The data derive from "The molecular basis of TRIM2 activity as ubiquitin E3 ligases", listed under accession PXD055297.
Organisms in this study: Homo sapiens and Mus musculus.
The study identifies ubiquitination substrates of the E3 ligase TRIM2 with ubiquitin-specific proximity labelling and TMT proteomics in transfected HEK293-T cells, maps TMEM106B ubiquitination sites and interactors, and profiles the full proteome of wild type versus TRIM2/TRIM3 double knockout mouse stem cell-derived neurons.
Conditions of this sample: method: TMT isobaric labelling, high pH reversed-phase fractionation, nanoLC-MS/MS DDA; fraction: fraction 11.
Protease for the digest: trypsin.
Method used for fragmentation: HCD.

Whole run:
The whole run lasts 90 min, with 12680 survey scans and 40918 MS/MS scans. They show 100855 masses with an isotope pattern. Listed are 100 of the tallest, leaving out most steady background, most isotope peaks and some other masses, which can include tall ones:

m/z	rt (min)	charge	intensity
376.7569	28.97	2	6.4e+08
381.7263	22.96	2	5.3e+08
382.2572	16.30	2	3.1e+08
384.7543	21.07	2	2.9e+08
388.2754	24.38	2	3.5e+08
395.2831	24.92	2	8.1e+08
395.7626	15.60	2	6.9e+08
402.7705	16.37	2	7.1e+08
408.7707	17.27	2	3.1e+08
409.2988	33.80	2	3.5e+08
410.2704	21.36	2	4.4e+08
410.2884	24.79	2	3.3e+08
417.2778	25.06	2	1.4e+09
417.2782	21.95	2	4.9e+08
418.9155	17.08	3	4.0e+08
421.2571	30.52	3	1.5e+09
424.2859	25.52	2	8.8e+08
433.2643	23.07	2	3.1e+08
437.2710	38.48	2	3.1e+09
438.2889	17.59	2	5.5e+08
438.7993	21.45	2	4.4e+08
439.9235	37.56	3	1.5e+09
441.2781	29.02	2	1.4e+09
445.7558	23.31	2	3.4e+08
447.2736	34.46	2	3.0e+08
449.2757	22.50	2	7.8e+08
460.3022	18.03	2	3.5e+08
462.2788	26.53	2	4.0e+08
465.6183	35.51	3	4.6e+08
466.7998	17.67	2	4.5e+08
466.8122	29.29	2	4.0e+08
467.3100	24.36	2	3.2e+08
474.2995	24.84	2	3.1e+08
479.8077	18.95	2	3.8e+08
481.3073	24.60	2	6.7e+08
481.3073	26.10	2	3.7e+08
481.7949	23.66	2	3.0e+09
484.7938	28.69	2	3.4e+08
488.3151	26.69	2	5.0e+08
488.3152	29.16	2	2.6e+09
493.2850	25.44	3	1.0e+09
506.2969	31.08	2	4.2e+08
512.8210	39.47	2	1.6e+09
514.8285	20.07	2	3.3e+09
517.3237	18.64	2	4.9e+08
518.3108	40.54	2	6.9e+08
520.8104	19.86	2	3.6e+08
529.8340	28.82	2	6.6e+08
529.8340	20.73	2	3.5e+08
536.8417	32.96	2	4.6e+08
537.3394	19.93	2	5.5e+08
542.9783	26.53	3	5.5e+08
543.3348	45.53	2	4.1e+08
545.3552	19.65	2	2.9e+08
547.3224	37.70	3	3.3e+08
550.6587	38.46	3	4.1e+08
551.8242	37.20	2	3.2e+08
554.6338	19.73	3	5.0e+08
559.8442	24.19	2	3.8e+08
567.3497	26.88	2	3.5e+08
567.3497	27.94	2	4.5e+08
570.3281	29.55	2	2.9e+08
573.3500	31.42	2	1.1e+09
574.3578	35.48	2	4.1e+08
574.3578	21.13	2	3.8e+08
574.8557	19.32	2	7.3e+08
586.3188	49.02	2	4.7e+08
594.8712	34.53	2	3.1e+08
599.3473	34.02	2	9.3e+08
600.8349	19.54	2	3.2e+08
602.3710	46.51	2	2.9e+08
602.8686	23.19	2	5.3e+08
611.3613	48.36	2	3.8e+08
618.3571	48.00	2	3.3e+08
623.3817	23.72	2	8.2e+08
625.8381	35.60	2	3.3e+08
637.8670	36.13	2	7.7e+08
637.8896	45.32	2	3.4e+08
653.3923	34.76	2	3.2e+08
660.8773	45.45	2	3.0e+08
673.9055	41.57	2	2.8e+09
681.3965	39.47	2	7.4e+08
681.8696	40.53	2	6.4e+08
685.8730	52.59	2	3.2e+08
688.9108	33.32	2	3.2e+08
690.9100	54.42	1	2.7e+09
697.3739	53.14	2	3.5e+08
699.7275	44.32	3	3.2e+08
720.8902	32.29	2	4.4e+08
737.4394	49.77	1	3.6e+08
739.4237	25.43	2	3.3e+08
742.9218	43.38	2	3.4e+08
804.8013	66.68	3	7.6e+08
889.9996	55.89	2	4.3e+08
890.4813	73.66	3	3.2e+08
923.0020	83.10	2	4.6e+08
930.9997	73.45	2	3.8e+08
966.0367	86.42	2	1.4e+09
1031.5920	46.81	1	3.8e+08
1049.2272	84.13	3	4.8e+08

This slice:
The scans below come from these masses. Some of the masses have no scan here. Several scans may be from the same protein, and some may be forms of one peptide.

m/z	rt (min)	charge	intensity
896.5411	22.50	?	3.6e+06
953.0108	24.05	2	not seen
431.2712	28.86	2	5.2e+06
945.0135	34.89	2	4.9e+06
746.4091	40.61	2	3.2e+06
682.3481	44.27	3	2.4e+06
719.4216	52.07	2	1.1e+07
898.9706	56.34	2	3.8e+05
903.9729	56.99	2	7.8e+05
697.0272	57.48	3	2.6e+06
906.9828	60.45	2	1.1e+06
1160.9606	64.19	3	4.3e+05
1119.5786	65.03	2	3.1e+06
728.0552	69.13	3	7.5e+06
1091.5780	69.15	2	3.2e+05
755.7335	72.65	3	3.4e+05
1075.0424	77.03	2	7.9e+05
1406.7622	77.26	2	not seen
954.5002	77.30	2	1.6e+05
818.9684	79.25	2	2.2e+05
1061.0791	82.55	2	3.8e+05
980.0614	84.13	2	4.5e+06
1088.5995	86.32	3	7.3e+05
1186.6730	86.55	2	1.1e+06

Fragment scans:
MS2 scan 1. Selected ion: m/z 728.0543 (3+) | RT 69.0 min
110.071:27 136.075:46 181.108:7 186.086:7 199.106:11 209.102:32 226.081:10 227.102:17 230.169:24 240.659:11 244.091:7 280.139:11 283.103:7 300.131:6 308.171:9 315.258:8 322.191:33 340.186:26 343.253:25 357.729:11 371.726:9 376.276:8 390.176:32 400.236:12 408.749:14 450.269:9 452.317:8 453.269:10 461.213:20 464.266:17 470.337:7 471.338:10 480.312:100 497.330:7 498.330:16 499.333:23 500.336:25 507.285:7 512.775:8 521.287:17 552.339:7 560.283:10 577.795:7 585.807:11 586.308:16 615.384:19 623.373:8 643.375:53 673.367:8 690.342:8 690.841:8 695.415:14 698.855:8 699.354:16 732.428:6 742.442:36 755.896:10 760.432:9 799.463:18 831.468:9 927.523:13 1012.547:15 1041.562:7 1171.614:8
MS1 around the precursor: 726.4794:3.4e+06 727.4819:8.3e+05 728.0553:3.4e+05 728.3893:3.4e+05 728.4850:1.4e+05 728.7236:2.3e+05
Peak identities:
b2: 480.31
b3: 643.38
imm Y: 136.08
b4: 742.44
b3++: 322.19
y3: 390.18
AH internal: 209.10
imm H: 110.07
PEL internal: 340.19
b1: 343.25
cleaved tag: 230.17
y4: 461.21
a3: 615.38
b5: 799.46
b6++: 464.27
EP internal: 227.10
b7++: 521.29
y9: 1012.55
b6: 927.52
b5++: 400.24
b2++: 240.66
b8++: 585.81
AHA internal: 280.14
EP-CO internal: 199.11
y5: 560.28
PELL internal: 453.27
NE-H2O internal: 226.08
b4++: 371.73
VAH internal: 308.17
PELLVA internal: 623.37
y6: 673.37
a2: 452.32
b10-NH3++ iso1: 690.84
b7-NH3++: 512.78
b10-NH3++: 690.34
a1: 315.26
b10++: 698.86
AH-CO internal: 181.11
GQ internal: 186.09
PELLV internal: 552.34
b7: 1041.56
NE internal: 244.09
GQN internal: 300.13
Sequence: [+229.1629]-IHYVGQNEPELLVAHAY (0.99)

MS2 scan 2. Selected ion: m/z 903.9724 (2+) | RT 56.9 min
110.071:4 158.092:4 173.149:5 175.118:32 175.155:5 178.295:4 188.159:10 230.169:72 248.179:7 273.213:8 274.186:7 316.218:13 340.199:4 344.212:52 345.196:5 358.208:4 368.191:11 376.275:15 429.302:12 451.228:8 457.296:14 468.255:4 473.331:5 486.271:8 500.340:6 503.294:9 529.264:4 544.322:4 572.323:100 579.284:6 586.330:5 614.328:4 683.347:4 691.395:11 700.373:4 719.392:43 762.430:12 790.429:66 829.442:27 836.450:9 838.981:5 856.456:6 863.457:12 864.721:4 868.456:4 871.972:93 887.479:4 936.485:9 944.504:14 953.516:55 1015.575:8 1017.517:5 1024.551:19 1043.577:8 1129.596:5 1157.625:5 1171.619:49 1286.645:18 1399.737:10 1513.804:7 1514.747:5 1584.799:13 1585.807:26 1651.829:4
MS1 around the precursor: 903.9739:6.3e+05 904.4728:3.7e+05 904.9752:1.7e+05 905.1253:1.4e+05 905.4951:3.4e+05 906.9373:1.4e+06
Peak identities:
b3: 572.32
precursor-CH4SO++: 871.97
cleaved tag: 230.17
b5: 790.43
y9-CH4SO: 953.52
b1: 344.21
y11-CH4SO: 1171.62
b4: 719.39
y1: 175.12
y10-CH4SO: 1024.55
b10-H2O: 1286.65
b2: 457.30
b7: 944.50
a1: 316.22
a2: 429.30
a5: 762.43
PGVN internal: 368.19
a4: 691.40
y13-CH4SO: 1399.74
y4: 503.29
b8: 1043.58
a8: 1015.58
y4-NH3: 486.27
y2: 274.19
b9: 1157.63
y9: 1017.52
y5-CH4SO: 586.33
y6-CH4SO: 700.37
b6: 887.48
y1-NH3: 158.09
y3-NH3: 358.21
a3: 544.32
Sequence: [+229.1629]-NLDFAPGVNM[+15.9949]QTVR (0.99)

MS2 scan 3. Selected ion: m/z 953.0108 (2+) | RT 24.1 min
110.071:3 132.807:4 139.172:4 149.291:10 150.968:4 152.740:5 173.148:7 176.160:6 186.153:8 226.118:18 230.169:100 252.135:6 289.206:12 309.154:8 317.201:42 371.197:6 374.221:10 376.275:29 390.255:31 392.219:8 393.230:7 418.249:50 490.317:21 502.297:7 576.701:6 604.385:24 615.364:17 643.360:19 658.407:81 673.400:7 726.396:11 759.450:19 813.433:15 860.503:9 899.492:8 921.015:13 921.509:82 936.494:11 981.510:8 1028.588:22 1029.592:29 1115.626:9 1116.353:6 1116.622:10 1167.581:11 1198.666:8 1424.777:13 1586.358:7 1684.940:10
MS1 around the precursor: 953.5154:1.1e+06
Peak identities:
cleaved tag: 230.17
y4: 658.41
b2: 418.25
b1: 317.20
a2: 390.26
y1: 376.28
y8: 1028.59
y2: 490.32
b4: 643.36
y5: 759.45
PQ internal: 226.12
a4: 615.36
b6-CH4SO: 813.43
precursor-CH4SO++: 921.02
a1: 289.21
b5-CH4SO: 726.40
y9 iso1: 1116.62
y9: 1115.63
y6: 860.50
y10-CH4SO: 1198.67
Sequence: [+229.1629]-STPQM[+15.9949]SPATTPANK[+229.1629] (0.99)

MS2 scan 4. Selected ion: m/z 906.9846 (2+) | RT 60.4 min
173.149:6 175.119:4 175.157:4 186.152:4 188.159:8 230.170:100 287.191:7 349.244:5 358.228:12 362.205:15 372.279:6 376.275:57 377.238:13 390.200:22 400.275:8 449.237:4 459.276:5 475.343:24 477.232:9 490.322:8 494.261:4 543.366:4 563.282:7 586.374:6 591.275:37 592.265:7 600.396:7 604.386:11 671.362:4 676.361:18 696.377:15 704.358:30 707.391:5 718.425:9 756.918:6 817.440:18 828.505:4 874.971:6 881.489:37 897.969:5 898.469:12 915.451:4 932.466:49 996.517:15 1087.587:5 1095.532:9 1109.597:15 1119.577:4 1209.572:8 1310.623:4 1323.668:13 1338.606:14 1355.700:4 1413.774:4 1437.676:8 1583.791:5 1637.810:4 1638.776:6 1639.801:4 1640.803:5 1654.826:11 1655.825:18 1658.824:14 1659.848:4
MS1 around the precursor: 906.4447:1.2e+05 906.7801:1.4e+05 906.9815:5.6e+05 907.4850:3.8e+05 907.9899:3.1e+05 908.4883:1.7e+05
Peak identities:
cleaved tag: 230.17
y1: 376.28
b6: 932.47
y5: 881.49
b3: 591.28
b4: 704.36
y2: 475.34
b1: 390.20
a4: 676.36
b5: 817.44
y6: 996.52
a1: 362.21
y7: 1109.60
b9: 1338.61
precursor-NH3++: 898.47
y3: 604.39
b7: 1095.53
b2: 477.23
y4: 718.43
b8: 1209.57
b10: 1437.68
a3: 563.28
y3-H2O: 586.37
precursor-H2O++: 897.97
a9: 1310.62
a2: 449.24
Sequence: [+229.1629]-C[+57.0215]SNLLDYNEVK[+229.1629] (0.99)

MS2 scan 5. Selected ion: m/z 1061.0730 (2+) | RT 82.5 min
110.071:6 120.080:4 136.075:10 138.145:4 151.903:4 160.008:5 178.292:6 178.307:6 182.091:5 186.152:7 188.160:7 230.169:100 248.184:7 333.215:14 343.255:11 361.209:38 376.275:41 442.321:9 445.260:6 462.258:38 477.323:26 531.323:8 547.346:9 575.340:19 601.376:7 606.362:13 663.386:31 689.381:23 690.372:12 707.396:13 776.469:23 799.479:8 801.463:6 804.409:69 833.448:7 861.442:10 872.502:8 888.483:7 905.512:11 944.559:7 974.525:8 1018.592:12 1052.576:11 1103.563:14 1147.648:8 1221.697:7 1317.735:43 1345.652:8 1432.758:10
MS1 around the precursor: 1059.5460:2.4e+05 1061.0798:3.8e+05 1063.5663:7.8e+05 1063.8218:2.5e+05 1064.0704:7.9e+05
Peak identities:
cleaved tag: 230.17
b5: 804.41
y10: 1317.74
y1: 376.28
b2: 462.26
b1: 361.21
y4: 663.39
y2: 477.32
y5: 776.47
b4: 689.38
b3: 575.34
b8: 1103.56
a1: 333.22
y3: 606.36
y7: 1018.59
y6: 905.51
precursor-NH3++: 1052.58
b6: 861.44
y11: 1432.76
a3: 547.35
b7: 974.53
y8: 1147.65
y6-NH3: 888.48
Sequence: [+229.1629]-MTINN[+0.9840]GLEIEIGETK[+229.1629] (0.90)

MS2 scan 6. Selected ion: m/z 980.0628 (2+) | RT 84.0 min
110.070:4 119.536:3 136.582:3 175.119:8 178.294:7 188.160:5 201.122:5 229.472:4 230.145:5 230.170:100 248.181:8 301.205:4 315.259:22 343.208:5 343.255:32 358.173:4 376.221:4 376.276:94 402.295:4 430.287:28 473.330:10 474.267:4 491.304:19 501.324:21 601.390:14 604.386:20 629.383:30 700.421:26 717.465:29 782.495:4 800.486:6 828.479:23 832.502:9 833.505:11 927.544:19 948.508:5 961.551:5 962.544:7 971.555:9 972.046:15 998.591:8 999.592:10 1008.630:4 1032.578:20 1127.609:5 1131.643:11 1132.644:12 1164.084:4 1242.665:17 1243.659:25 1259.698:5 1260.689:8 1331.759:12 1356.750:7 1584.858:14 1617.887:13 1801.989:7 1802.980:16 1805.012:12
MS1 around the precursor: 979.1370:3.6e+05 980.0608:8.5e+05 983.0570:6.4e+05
Peak identities:
cleaved tag: 230.17
y1: 376.28
b1: 343.26
b4: 629.38
y4: 717.47
b2: 430.29
b5: 700.42
b10 iso1: 1243.66
b6: 828.48
a1: 315.26
b3: 501.32
y3: 604.39
y7: 1032.58
b7: 927.54
y2: 491.30
b10: 1242.67
a4: 601.39
y8 iso1: 1132.64
y8: 1131.64
b8 iso1: 999.59
a3: 473.33
precursor-NH3++: 971.56
y5: 832.50
b8: 998.59
a6: 800.49
y9: 1259.70
y6: 961.55
SAQA internal: 358.17
a2: 402.30
Sequence: [+229.1629]-LSAQAQVAEDILDK[+229.1629] (0.99)

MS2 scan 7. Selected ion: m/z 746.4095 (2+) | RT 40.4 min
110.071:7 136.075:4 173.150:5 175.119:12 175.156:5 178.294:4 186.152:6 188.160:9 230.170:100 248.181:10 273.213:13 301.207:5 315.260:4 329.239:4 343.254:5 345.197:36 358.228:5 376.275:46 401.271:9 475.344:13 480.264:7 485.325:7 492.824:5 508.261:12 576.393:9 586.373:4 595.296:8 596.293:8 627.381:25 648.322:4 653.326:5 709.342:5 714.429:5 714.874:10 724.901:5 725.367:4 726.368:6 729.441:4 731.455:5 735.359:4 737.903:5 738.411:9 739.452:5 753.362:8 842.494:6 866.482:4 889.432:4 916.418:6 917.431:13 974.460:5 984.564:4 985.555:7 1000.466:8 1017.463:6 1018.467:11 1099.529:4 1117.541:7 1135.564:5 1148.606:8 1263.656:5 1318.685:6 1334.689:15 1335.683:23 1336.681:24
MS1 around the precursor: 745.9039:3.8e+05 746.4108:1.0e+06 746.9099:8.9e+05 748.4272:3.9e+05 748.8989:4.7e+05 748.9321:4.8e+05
Peak identities:
cleaved tag: 230.17
y1: 376.28
b1: 345.20
y2: 475.34
b2: 508.26
y3: 576.39
precursor-NH3++ iso1: 738.41
b5: 753.36
b3: 595.30
a2: 480.26
b6: 916.42
b7: 1017.46
y4: 739.45
precursor-NH3++: 737.90
a5: 725.37
y7: 984.56
imm Y: 136.08
b5-H2O: 735.36
Sequence: [+229.1629]-DYSGTYTVK[+229.1629] (0.99)

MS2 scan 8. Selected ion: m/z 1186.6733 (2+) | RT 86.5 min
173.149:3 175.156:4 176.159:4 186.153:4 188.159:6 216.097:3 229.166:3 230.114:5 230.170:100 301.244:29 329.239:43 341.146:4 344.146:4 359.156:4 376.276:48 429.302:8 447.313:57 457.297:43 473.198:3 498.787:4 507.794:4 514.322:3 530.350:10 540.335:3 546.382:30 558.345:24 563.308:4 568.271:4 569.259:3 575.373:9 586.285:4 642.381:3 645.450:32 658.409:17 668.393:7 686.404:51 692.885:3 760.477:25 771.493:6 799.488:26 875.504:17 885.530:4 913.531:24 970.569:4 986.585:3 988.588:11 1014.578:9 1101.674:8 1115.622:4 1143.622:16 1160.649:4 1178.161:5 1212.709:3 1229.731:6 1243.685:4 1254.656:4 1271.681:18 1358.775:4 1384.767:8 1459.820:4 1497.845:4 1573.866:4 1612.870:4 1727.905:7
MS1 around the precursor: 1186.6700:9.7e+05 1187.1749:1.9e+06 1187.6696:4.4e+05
Peak identities:
cleaved tag: 230.17
y2: 447.31
b4: 686.40
y1: 376.28
b2: 457.30
b1: 329.24
y4: 645.45
y3: 546.38
a1: 301.24
b5: 799.49
y5: 760.48
b3: 558.35
b6: 913.53
b9: 1271.68
y6: 875.50
a4: 658.41
b8: 1143.62
y7: 988.59
a3: 530.35
b7: 1014.58
y8: 1101.67
a2: 429.30
b10: 1384.77
b13: 1727.91
b4-H2O: 668.39
a5: 771.49
y9: 1229.73
precursor-NH3++: 1178.16
QT internal: 230.11
TEQ-H2O internal: 341.15
a9: 1243.69
TEQ internal: 359.16
y12: 1573.87
y7-H2O: 970.57
b9-NH3: 1254.66
b12: 1612.87
IDD internal: 344.15
b11: 1497.85
a8: 1115.62
y11: 1459.82
y10: 1358.78
b3-H2O: 540.34
a7: 986.59
y9-NH3: 1212.71
NT internal: 216.10
NTEQ internal: 473.20
Sequence: [+229.1629]-VQTQLNTEQLIDDVVAK[+229.1629] (0.99)

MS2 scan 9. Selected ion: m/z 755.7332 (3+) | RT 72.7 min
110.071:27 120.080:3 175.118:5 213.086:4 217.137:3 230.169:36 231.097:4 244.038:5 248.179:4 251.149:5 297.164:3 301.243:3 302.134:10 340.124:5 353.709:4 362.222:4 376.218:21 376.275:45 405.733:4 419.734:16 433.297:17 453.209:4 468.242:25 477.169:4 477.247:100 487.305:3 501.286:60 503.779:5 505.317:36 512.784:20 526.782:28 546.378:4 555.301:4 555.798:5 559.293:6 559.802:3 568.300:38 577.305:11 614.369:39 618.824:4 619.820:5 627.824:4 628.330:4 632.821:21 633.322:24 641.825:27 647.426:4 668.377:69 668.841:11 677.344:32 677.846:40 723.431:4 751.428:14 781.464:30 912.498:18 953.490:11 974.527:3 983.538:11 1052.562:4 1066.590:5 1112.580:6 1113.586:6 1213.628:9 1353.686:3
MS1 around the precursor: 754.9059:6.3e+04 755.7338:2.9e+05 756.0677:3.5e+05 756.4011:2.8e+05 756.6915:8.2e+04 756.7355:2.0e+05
Peak identities:
b7++: 477.25
y3: 668.38
b3: 501.29
y1: 376.28
b11++ iso1: 677.85
b4: 614.37
b9-H2O++: 568.30
cleaved tag: 230.17
y2: 505.32
b11++: 677.34
y4: 781.46
b8++: 526.78
imm H: 110.07
b10++: 641.83
b7-H2O++: 468.24
b10-H2O++ iso1: 633.32
b5++: 376.22
b10-H2O++: 632.82
y5: 912.50
b6++: 419.73
b5: 751.43
b9++: 577.31
b7: 953.49
y6: 983.54
SDV internal: 302.13
y8: 1213.63
y7 iso1: 1113.59
y7: 1112.58
LH internal: 251.15
HSD internal: 340.12
DLHS internal: 453.21
b8: 1052.56
a5: 723.43
TE-H2O internal: 213.09
TE internal: 231.10
b11: 1353.69
y2-H2O: 487.31
a1: 301.24
Sequence: [+229.1629]-VGDLHSDVTEAMLYEK[+229.1629] (0.99)

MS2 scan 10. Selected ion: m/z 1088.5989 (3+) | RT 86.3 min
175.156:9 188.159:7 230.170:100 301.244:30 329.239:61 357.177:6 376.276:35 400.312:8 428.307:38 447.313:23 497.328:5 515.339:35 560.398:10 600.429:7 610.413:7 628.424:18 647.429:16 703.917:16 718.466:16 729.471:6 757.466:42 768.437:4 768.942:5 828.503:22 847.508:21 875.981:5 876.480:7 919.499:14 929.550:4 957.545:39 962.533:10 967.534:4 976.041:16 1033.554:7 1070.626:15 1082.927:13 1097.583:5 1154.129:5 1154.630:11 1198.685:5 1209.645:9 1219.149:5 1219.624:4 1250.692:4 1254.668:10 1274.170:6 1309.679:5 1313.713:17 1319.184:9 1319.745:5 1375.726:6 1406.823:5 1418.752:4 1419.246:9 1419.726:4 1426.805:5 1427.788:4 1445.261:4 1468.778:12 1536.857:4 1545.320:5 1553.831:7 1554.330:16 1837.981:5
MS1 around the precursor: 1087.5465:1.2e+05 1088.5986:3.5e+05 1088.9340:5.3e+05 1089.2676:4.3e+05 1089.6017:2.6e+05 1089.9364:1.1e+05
Peak identities:
cleaved tag: 230.17
b1: 329.24
b5: 757.47
b7: 957.55
b2: 428.31
y1: 376.28
b3: 515.34
a1: 301.24
y2: 447.31
b6: 828.50
y6: 847.51
b4: 628.42
b10: 1313.71
y9++: 703.92
y14++: 976.04
y4: 647.43
y5: 718.47
b8: 1070.63
y13++: 919.50
precursor-NH3+++: 1082.93
y17++ iso1: 1154.63
y7: 962.53
y3: 560.40
y22++ iso1: 1419.25
y18-H2O++: 1209.65
a2: 400.31
y15++: 1033.55
b4-H2O: 610.41
a4: 600.43
y12++ iso1: 876.48
LQD internal: 357.18
a5: 729.47
y17++: 1154.13
y12++: 875.98
b9: 1198.69
y9: 1406.82
b11: 1426.81
y20-H2O++: 1309.68
y16++: 1097.58
b3-H2O: 497.33
y13: 1837.98
y10++ iso1: 768.94
y10++: 768.44
a7: 929.55
y14-NH3++: 967.53
y22++: 1418.75
Sequence: [+229.1629]-VVSLEAELQDISSQESK[+229.1629]DEASLAK[+229.1629] (0.99)

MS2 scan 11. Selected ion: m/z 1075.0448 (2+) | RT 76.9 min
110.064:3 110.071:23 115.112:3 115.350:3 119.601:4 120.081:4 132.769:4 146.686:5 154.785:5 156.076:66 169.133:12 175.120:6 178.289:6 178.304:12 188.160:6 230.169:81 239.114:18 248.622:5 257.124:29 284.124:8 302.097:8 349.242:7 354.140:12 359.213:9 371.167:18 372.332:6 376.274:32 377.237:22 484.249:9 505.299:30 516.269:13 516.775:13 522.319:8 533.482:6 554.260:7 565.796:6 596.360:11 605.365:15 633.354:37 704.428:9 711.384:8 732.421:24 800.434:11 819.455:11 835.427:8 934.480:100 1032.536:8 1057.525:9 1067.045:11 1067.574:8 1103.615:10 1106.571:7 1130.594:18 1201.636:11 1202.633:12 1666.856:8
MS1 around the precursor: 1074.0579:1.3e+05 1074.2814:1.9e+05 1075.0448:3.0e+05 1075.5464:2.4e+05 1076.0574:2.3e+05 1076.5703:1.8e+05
Peak identities:
b6: 934.48
cleaved tag: 230.17
y1: 156.08
b3: 633.35
b2: 505.30
y2: 257.12
b4: 732.42
imm H: 110.07
b1: 377.24
y2-H2O: 239.11
y3: 371.17
b8: 1130.59
b9 iso1: 1202.63
y3-NH3: 354.14
b5: 819.46
b9: 1201.64
a4: 704.43
y4: 484.25
a1: 349.24
y5-NH3: 554.26
imm F: 120.08
Sequence: [+229.1629]-FQQVSDPVATEFSLNTH (0.99)

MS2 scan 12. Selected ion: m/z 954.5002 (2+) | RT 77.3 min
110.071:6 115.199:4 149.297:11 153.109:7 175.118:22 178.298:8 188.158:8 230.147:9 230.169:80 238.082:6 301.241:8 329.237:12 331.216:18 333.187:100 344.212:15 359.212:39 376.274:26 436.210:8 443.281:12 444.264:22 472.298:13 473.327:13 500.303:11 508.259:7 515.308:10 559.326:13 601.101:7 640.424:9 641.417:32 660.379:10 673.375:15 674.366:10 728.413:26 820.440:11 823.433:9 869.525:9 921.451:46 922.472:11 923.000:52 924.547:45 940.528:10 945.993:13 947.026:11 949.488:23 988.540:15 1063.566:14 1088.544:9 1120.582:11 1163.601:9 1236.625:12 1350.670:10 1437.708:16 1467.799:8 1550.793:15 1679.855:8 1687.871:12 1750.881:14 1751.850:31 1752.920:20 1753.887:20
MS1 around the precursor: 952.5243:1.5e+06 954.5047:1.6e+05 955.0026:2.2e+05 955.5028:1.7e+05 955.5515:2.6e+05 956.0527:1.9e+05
Peak identities:
y3: 333.19
cleaved tag: 230.17
b1: 359.21
b6: 949.49
y1: 175.12
a1: 331.22
b4: 673.38
b2: 472.30
precursor-NH3++: 945.99
b3: 559.33
b5: 820.44
y10: 1088.54
b8: 1163.60
Sequence: [+229.1629]-ELSNFELTLSPDGTR (0.99)

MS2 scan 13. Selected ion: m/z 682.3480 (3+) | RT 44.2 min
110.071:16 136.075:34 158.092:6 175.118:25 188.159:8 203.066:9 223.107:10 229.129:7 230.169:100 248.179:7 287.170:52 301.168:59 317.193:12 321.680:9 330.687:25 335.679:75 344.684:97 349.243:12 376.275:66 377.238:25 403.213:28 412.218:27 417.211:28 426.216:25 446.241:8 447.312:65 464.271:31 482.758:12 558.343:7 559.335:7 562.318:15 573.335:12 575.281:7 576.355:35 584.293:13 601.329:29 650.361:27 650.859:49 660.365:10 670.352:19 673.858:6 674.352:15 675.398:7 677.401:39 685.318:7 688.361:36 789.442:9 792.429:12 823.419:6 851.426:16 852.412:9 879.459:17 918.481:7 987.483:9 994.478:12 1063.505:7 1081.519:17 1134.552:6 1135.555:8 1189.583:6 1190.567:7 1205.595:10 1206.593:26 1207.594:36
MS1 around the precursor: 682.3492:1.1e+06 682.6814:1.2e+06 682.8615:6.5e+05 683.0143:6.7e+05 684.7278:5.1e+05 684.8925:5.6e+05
Peak identities:
cleaved tag: 230.17
b4++: 344.68
b4-H2O++: 335.68
y1: 376.28
y2: 447.31
b3++: 301.17
y4: 677.40
b4: 688.36
y3: 576.36
imm Y: 136.08
b2: 464.27
b3: 601.33
b5-H2O++: 417.21
b5++: 426.22
b1: 377.24
b4-H2O: 670.35
y8: 1081.52
y6: 879.46
imm H: 110.07
b5: 851.43
b6++: 482.76
y5: 792.43
a3: 573.34
a1: 349.24
y7: 994.48
a4: 660.37
SD internal: 203.07
y3-H2O: 558.34
y8-H2O: 1063.51
Sequence: [+229.1629]-FSHSYLSDSDTEAK[+229.1629] (0.99)

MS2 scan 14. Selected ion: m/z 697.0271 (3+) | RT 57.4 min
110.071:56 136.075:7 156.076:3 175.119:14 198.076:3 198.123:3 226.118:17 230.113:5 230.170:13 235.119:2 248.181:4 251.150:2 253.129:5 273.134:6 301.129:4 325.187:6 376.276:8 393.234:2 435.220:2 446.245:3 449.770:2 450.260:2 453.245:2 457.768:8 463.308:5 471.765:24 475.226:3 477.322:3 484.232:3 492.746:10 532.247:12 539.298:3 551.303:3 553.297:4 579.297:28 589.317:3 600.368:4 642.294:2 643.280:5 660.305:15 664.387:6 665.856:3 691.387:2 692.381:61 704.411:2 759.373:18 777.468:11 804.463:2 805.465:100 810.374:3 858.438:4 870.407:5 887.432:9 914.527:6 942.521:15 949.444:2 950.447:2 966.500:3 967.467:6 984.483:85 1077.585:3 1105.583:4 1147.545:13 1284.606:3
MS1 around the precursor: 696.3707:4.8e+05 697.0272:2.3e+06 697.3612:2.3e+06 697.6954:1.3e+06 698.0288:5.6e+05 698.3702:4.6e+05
Peak identities:
b5: 805.47
y10: 984.48
b4: 692.38
imm H: 110.07
b3: 579.30
b6++: 471.77
y8: 759.37
PQ internal: 226.12
y7: 660.31
b6: 942.52
y1: 175.12
cleaved tag: 230.17
y11: 1147.55
y6: 532.25
a5: 777.47
y10++: 492.75
y9: 887.43
imm Y: 136.08
HY-CO internal: 273.13
a6: 914.53
a4: 664.39
PQV internal: 325.19
y10-NH3: 967.47
y7-NH3: 643.28
y9-NH3: 870.41
b7++: 553.30
b7: 1105.58
HY internal: 301.13
PQ-CO internal: 198.12
a3: 551.30
y5: 475.23
y12: 1284.61
b9++: 665.86
a7: 1077.59
y10-NH3++: 484.23
b1: 393.23
LH internal: 251.15
PQVQ internal: 453.25
y7-H2O: 642.29
Sequence: [+229.1629]-YGELLHYPQVQGGAGDR (0.99)

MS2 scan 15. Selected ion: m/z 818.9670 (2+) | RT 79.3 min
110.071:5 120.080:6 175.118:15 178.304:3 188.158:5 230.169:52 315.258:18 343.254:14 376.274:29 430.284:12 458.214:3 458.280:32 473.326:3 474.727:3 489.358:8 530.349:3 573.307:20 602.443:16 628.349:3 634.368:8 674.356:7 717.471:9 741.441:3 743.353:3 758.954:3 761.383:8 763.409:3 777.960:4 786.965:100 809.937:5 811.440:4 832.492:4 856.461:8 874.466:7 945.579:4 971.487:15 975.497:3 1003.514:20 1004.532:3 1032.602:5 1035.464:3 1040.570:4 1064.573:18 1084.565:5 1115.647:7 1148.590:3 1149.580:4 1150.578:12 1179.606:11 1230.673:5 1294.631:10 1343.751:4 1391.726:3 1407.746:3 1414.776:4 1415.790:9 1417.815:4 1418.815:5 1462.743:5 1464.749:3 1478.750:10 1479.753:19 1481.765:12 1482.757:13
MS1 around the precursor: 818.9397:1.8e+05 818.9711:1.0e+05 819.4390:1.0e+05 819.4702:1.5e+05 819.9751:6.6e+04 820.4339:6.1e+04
Peak identities:
precursor-CH4SO++: 786.97
cleaved tag: 230.17
b2: 458.28
y1: 376.27
a1: 315.26
y3: 602.44
b7-CH4SO: 971.49
b1: 343.25
a2: 430.28
y4: 717.47
b6-CH4SO: 856.46
y2: 489.36
y8-CH4SO: 1115.65
b8-CH4SO: 1084.57
y7: 1032.60
y9-CH4SO: 1230.67
y6: 945.58
y5: 832.49
b4-CH4SO: 628.35
Sequence: [+229.1629]-IDM[+15.9949]SLDDIIK[+229.1629] (0.99)

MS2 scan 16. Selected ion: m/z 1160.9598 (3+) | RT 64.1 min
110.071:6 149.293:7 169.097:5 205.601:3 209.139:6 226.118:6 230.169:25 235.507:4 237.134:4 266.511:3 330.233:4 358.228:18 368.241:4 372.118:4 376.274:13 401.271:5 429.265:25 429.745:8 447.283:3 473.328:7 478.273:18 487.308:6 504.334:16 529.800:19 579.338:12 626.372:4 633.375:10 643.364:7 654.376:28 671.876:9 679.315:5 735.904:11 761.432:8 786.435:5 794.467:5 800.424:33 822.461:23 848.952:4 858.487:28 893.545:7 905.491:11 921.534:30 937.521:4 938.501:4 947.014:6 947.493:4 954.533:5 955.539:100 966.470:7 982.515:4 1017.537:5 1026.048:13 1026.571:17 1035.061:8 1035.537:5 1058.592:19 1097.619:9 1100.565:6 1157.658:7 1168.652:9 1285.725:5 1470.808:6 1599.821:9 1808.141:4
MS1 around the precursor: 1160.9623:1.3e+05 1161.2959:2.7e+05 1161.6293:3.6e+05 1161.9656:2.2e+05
Peak identities:
y6: 955.54
b13++: 800.42
b7: 921.53
b4: 654.38
y5: 858.49
cleaved tag: 230.17
b2: 429.27
b6: 822.46
b8++: 529.80
b8: 1058.59
y6++: 478.27
b1: 358.23
y7: 1026.57
y2: 504.33
y1: 376.27
b18-H2O++: 1026.05
b9++: 579.34
b12++: 735.90
b15++: 905.49
y3: 633.38
y9: 1168.65
b13: 1599.82
y8: 1097.62
b11++: 671.88
y5++: 429.75
y4: 761.43
b18++: 1035.06
b9: 1157.66
a7: 893.55
b10++: 643.36
VH-CO internal: 209.14
imm H: 110.07
b16-H2O++: 947.01
y2-NH3: 487.31
PQ internal: 226.12
b19++: 1100.57
b12: 1470.81
a6: 794.47
a2: 401.27
b10: 1285.73
AP internal: 169.10
VH internal: 237.13
a1: 330.23
b14++: 848.95
y6-H2O: 937.52
b16-NH3++: 947.49
y6-NH3: 938.50
Sequence: [+229.1629]-QAPQPAVHVQGQEPLTASMLAAAPPQEQK[+229.1629] (0.99)

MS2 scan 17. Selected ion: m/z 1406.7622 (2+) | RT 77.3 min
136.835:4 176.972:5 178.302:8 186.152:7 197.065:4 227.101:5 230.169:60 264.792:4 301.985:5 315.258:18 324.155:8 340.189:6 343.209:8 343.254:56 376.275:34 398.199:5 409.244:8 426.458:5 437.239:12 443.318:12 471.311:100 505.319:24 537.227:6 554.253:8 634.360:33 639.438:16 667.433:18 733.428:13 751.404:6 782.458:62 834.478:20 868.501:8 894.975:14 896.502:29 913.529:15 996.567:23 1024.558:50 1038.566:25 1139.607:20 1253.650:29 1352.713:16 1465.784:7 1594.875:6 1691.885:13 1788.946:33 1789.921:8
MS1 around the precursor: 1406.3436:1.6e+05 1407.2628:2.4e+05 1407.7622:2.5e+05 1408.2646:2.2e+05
Peak identities:
b2: 471.31
b5: 782.46
cleaved tag: 230.17
b1: 343.25
b7: 1024.56
y1: 376.28
y14: 1788.95
y3: 634.36
b6: 896.50
y9: 1253.65
y7: 1038.57
y2: 505.32
a7: 996.57
y8: 1139.61
y5: 834.48
b4: 667.43
a1: 315.26
y10: 1352.71
a4: 639.44
y14++: 894.98
y13: 1691.89
y4: 733.43
PPEI internal: 437.24
a2: 443.32
PVDNQ internal: 554.25
PPE internal: 324.16
a6: 868.50
y11: 1465.78
PEI internal: 340.19
y12: 1594.88
PE internal: 227.10
Sequence: [+229.1629]-LQPVDNQPPEIVNTGFTVEEK[+229.1629] (0.99)

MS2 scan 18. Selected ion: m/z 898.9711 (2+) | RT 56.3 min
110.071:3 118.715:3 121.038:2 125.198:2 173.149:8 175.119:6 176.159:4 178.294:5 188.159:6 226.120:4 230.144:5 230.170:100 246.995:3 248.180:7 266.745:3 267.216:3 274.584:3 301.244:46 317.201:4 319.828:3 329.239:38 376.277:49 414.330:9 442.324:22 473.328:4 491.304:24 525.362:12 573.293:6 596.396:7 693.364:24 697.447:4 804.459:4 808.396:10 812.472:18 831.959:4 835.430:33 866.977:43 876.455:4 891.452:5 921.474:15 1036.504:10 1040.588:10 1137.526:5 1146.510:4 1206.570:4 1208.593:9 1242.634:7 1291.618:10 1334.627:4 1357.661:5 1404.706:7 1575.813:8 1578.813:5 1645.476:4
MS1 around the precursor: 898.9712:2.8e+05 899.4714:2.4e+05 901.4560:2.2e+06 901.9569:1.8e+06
Peak identities:
cleaved tag: 230.17
y1: 376.28
a1: 301.24
precursor-CH4SO++: 866.98
b1: 329.24
y2: 491.30
y4: 693.36
b2: 442.32
b6-CH4SO: 812.47
y6: 921.47
b3-CH4SO: 525.36
y10-CH4SO: 1291.62
b8-CH4SO: 1040.59
y7: 1036.50
y5: 808.40
y9: 1208.59
a2: 414.33
b4-CH4SO: 596.40
y11-CH4SO: 1404.71
b5-CH4SO: 697.45
Sequence: [+229.1629]-VLM[+15.9949]ATDLDSDDK[+229.1629] (0.99)

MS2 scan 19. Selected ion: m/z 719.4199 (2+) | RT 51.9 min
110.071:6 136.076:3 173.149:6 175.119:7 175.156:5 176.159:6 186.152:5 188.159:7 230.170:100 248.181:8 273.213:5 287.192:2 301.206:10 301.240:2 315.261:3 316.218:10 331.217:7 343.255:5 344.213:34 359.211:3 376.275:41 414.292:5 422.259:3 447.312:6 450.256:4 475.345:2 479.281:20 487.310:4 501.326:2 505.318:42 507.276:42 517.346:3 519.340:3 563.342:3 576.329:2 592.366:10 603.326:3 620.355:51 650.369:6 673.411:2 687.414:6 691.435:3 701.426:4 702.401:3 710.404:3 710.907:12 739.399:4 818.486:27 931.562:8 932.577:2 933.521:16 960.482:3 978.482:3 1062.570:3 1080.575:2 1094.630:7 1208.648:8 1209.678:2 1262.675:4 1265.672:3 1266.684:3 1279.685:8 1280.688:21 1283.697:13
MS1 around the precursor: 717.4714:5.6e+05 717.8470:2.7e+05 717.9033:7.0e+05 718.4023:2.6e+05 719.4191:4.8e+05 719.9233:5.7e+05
Peak identities:
cleaved tag: 230.17
b3: 620.36
b2: 507.28
y2: 505.32
y1: 376.28
b1: 344.21
b5: 818.49
a2: 479.28
b6: 933.52
precursor-NH3++: 710.91
a3: 592.37
a1: 316.22
y6: 931.56
y7: 1094.63
b4-H2O: 701.43
y2-H2O: 487.31
b7: 1062.57
imm Y: 136.08
b3-NH3: 603.33
b4-NH3: 702.40
Sequence: [+229.1629]-NYIVVDEK[+229.1629] (0.99)

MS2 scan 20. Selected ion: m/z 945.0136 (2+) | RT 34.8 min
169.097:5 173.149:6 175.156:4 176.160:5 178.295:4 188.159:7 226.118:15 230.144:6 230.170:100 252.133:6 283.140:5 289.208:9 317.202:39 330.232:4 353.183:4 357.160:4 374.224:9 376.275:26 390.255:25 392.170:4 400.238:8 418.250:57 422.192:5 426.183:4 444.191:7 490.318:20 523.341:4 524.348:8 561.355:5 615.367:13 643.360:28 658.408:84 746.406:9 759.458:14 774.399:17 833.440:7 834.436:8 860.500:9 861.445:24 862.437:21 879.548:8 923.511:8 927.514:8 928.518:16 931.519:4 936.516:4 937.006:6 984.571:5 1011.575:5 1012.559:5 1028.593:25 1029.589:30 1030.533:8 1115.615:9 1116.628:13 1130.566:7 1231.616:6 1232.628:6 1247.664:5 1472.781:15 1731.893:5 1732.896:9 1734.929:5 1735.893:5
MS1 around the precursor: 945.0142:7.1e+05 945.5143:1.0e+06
Compared with scan 3, this peptide measures about 15.99 Da lighter. Recurring here: scan 3's b4, y1, y2, y4, y5, y6, y8 and y9.
Peak identities:
cleaved tag: 230.17
y4: 658.41
b2: 418.25
b1: 317.20
y8 iso1: 1029.59
b4: 643.36
y1: 376.28
y8: 1028.59
a2: 390.26
y2: 490.32
b5: 774.40
PQ internal: 226.12
y5: 759.46
a4: 615.37
y6: 860.50
y9: 1115.62
a5: 746.41
a1: 289.21
b2-H2O: 400.24
PQMS internal: 444.19
b9: 1130.57
b10 iso1: 1232.63
b10: 1231.62
y8-NH3: 1011.58
PA internal: 169.10
y3: 561.36
PAN internal: 283.14
PQM internal: 357.16
Sequence: [+229.1629]-STPQMSPATTPANK[+229.1629] (0.99)

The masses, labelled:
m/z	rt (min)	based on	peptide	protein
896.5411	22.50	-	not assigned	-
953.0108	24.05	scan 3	[+229.1629]-STPQM[+15.9949]SPATTPANK[+229.1629]	Gapvd1
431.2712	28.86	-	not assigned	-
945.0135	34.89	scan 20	[+229.1629]-STPQMSPATTPANK[+229.1629]	Gapvd1
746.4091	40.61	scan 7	[+229.1629]-DYSGTYTVK[+229.1629]	Frem2
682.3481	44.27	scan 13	[+229.1629]-FSHSYLSDSDTEAK[+229.1629]	Myo18a
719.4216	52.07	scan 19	[+229.1629]-NYIVVDEK[+229.1629]	Myo18a
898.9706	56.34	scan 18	[+229.1629]-VLM[+15.9949]ATDLDSDDK[+229.1629]	Frem2
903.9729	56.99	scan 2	[+229.1629]-NLDFAPGVNM[+15.9949]QTVR	Frem2
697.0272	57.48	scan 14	[+229.1629]-YGELLHYPQVQGGAGDR	Frem2
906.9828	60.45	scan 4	[+229.1629]-C[+57.0215]SNLLDYNEVK[+229.1629]	Frem2
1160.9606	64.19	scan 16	[+229.1629]-QAPQPAVHVQGQEPLTASMLAAAPPQEQK[+229.1629]	PABPC4
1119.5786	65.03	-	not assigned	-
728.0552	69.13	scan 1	[+229.1629]-IHYVGQNEPELLVAHAY	Hmox2
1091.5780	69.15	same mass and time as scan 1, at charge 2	[+229.1629]-IHYVGQNEPELLVAHAY	Hmox2
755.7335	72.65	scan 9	[+229.1629]-VGDLHSDVTEAMLYEK[+229.1629]	PABPC4
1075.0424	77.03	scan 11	[+229.1629]-FQQVSDPVATEFSLNTH	Frem2
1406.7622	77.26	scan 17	[+229.1629]-LQPVDNQPPEIVNTGFTVEEK[+229.1629]	Frem2
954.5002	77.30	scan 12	[+229.1629]-ELSNFELTLSPDGTR	Frem2
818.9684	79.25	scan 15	[+229.1629]-IDM[+15.9949]SLDDIIK[+229.1629]	Fyttd1
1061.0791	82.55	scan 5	[+229.1629]-MTINN[+0.9840]GLEIEIGETK[+229.1629]	Frem2
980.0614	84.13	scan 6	[+229.1629]-LSAQAQVAEDILDK[+229.1629]	Gapvd1
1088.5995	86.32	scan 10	[+229.1629]-VVSLEAELQDISSQESK[+229.1629]DEASLAK[+229.1629]	Myo18a
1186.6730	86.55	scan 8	[+229.1629]-VQTQLNTEQLIDDVVAK[+229.1629]	Fyttd1

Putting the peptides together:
- Scans 2, 4, 5, 7, 11, 12, 14, 17 and 18: 9 peptides of FRAS1-related extracellular matrix protein 2 (Frem2, Q6NVD0). These scans cover residues 223-239, 811-831, 1295-1309, 1315-1326, 2056-2069, 2549-2563, 2569-2579, 2795-2803 and 2835-2851 of its 3160 residues.
- Scans 3, 6 and 20: 2 peptides of GTPase-activating protein and VPS9 domain-containing protein 1 (Gapvd1, Q6PAR5). These scans cover residues 461-474 and 1020-1033 of its 1458 residues.
- Scans 8 and 15: 2 peptides of UAP56-interacting factor (Fyttd1, Q91Z49). These scans cover residues 30-39 and 198-214 of its 317 residues.
- Scans 9 and 16: 2 peptides of Polyadenylate-binding protein 4 (PABPC4, Q13310, Homo sapiens). These scans cover residues 15-30 and 540-568 of its 644 residues.
- Scans 10, 13 and 19: 3 peptides of Unconventional myosin-XVIIIa (Myo18a, Q9JMH9). These scans cover residues 1135-1142, 1512-1535 and 2031-2044 of its 2050 residues.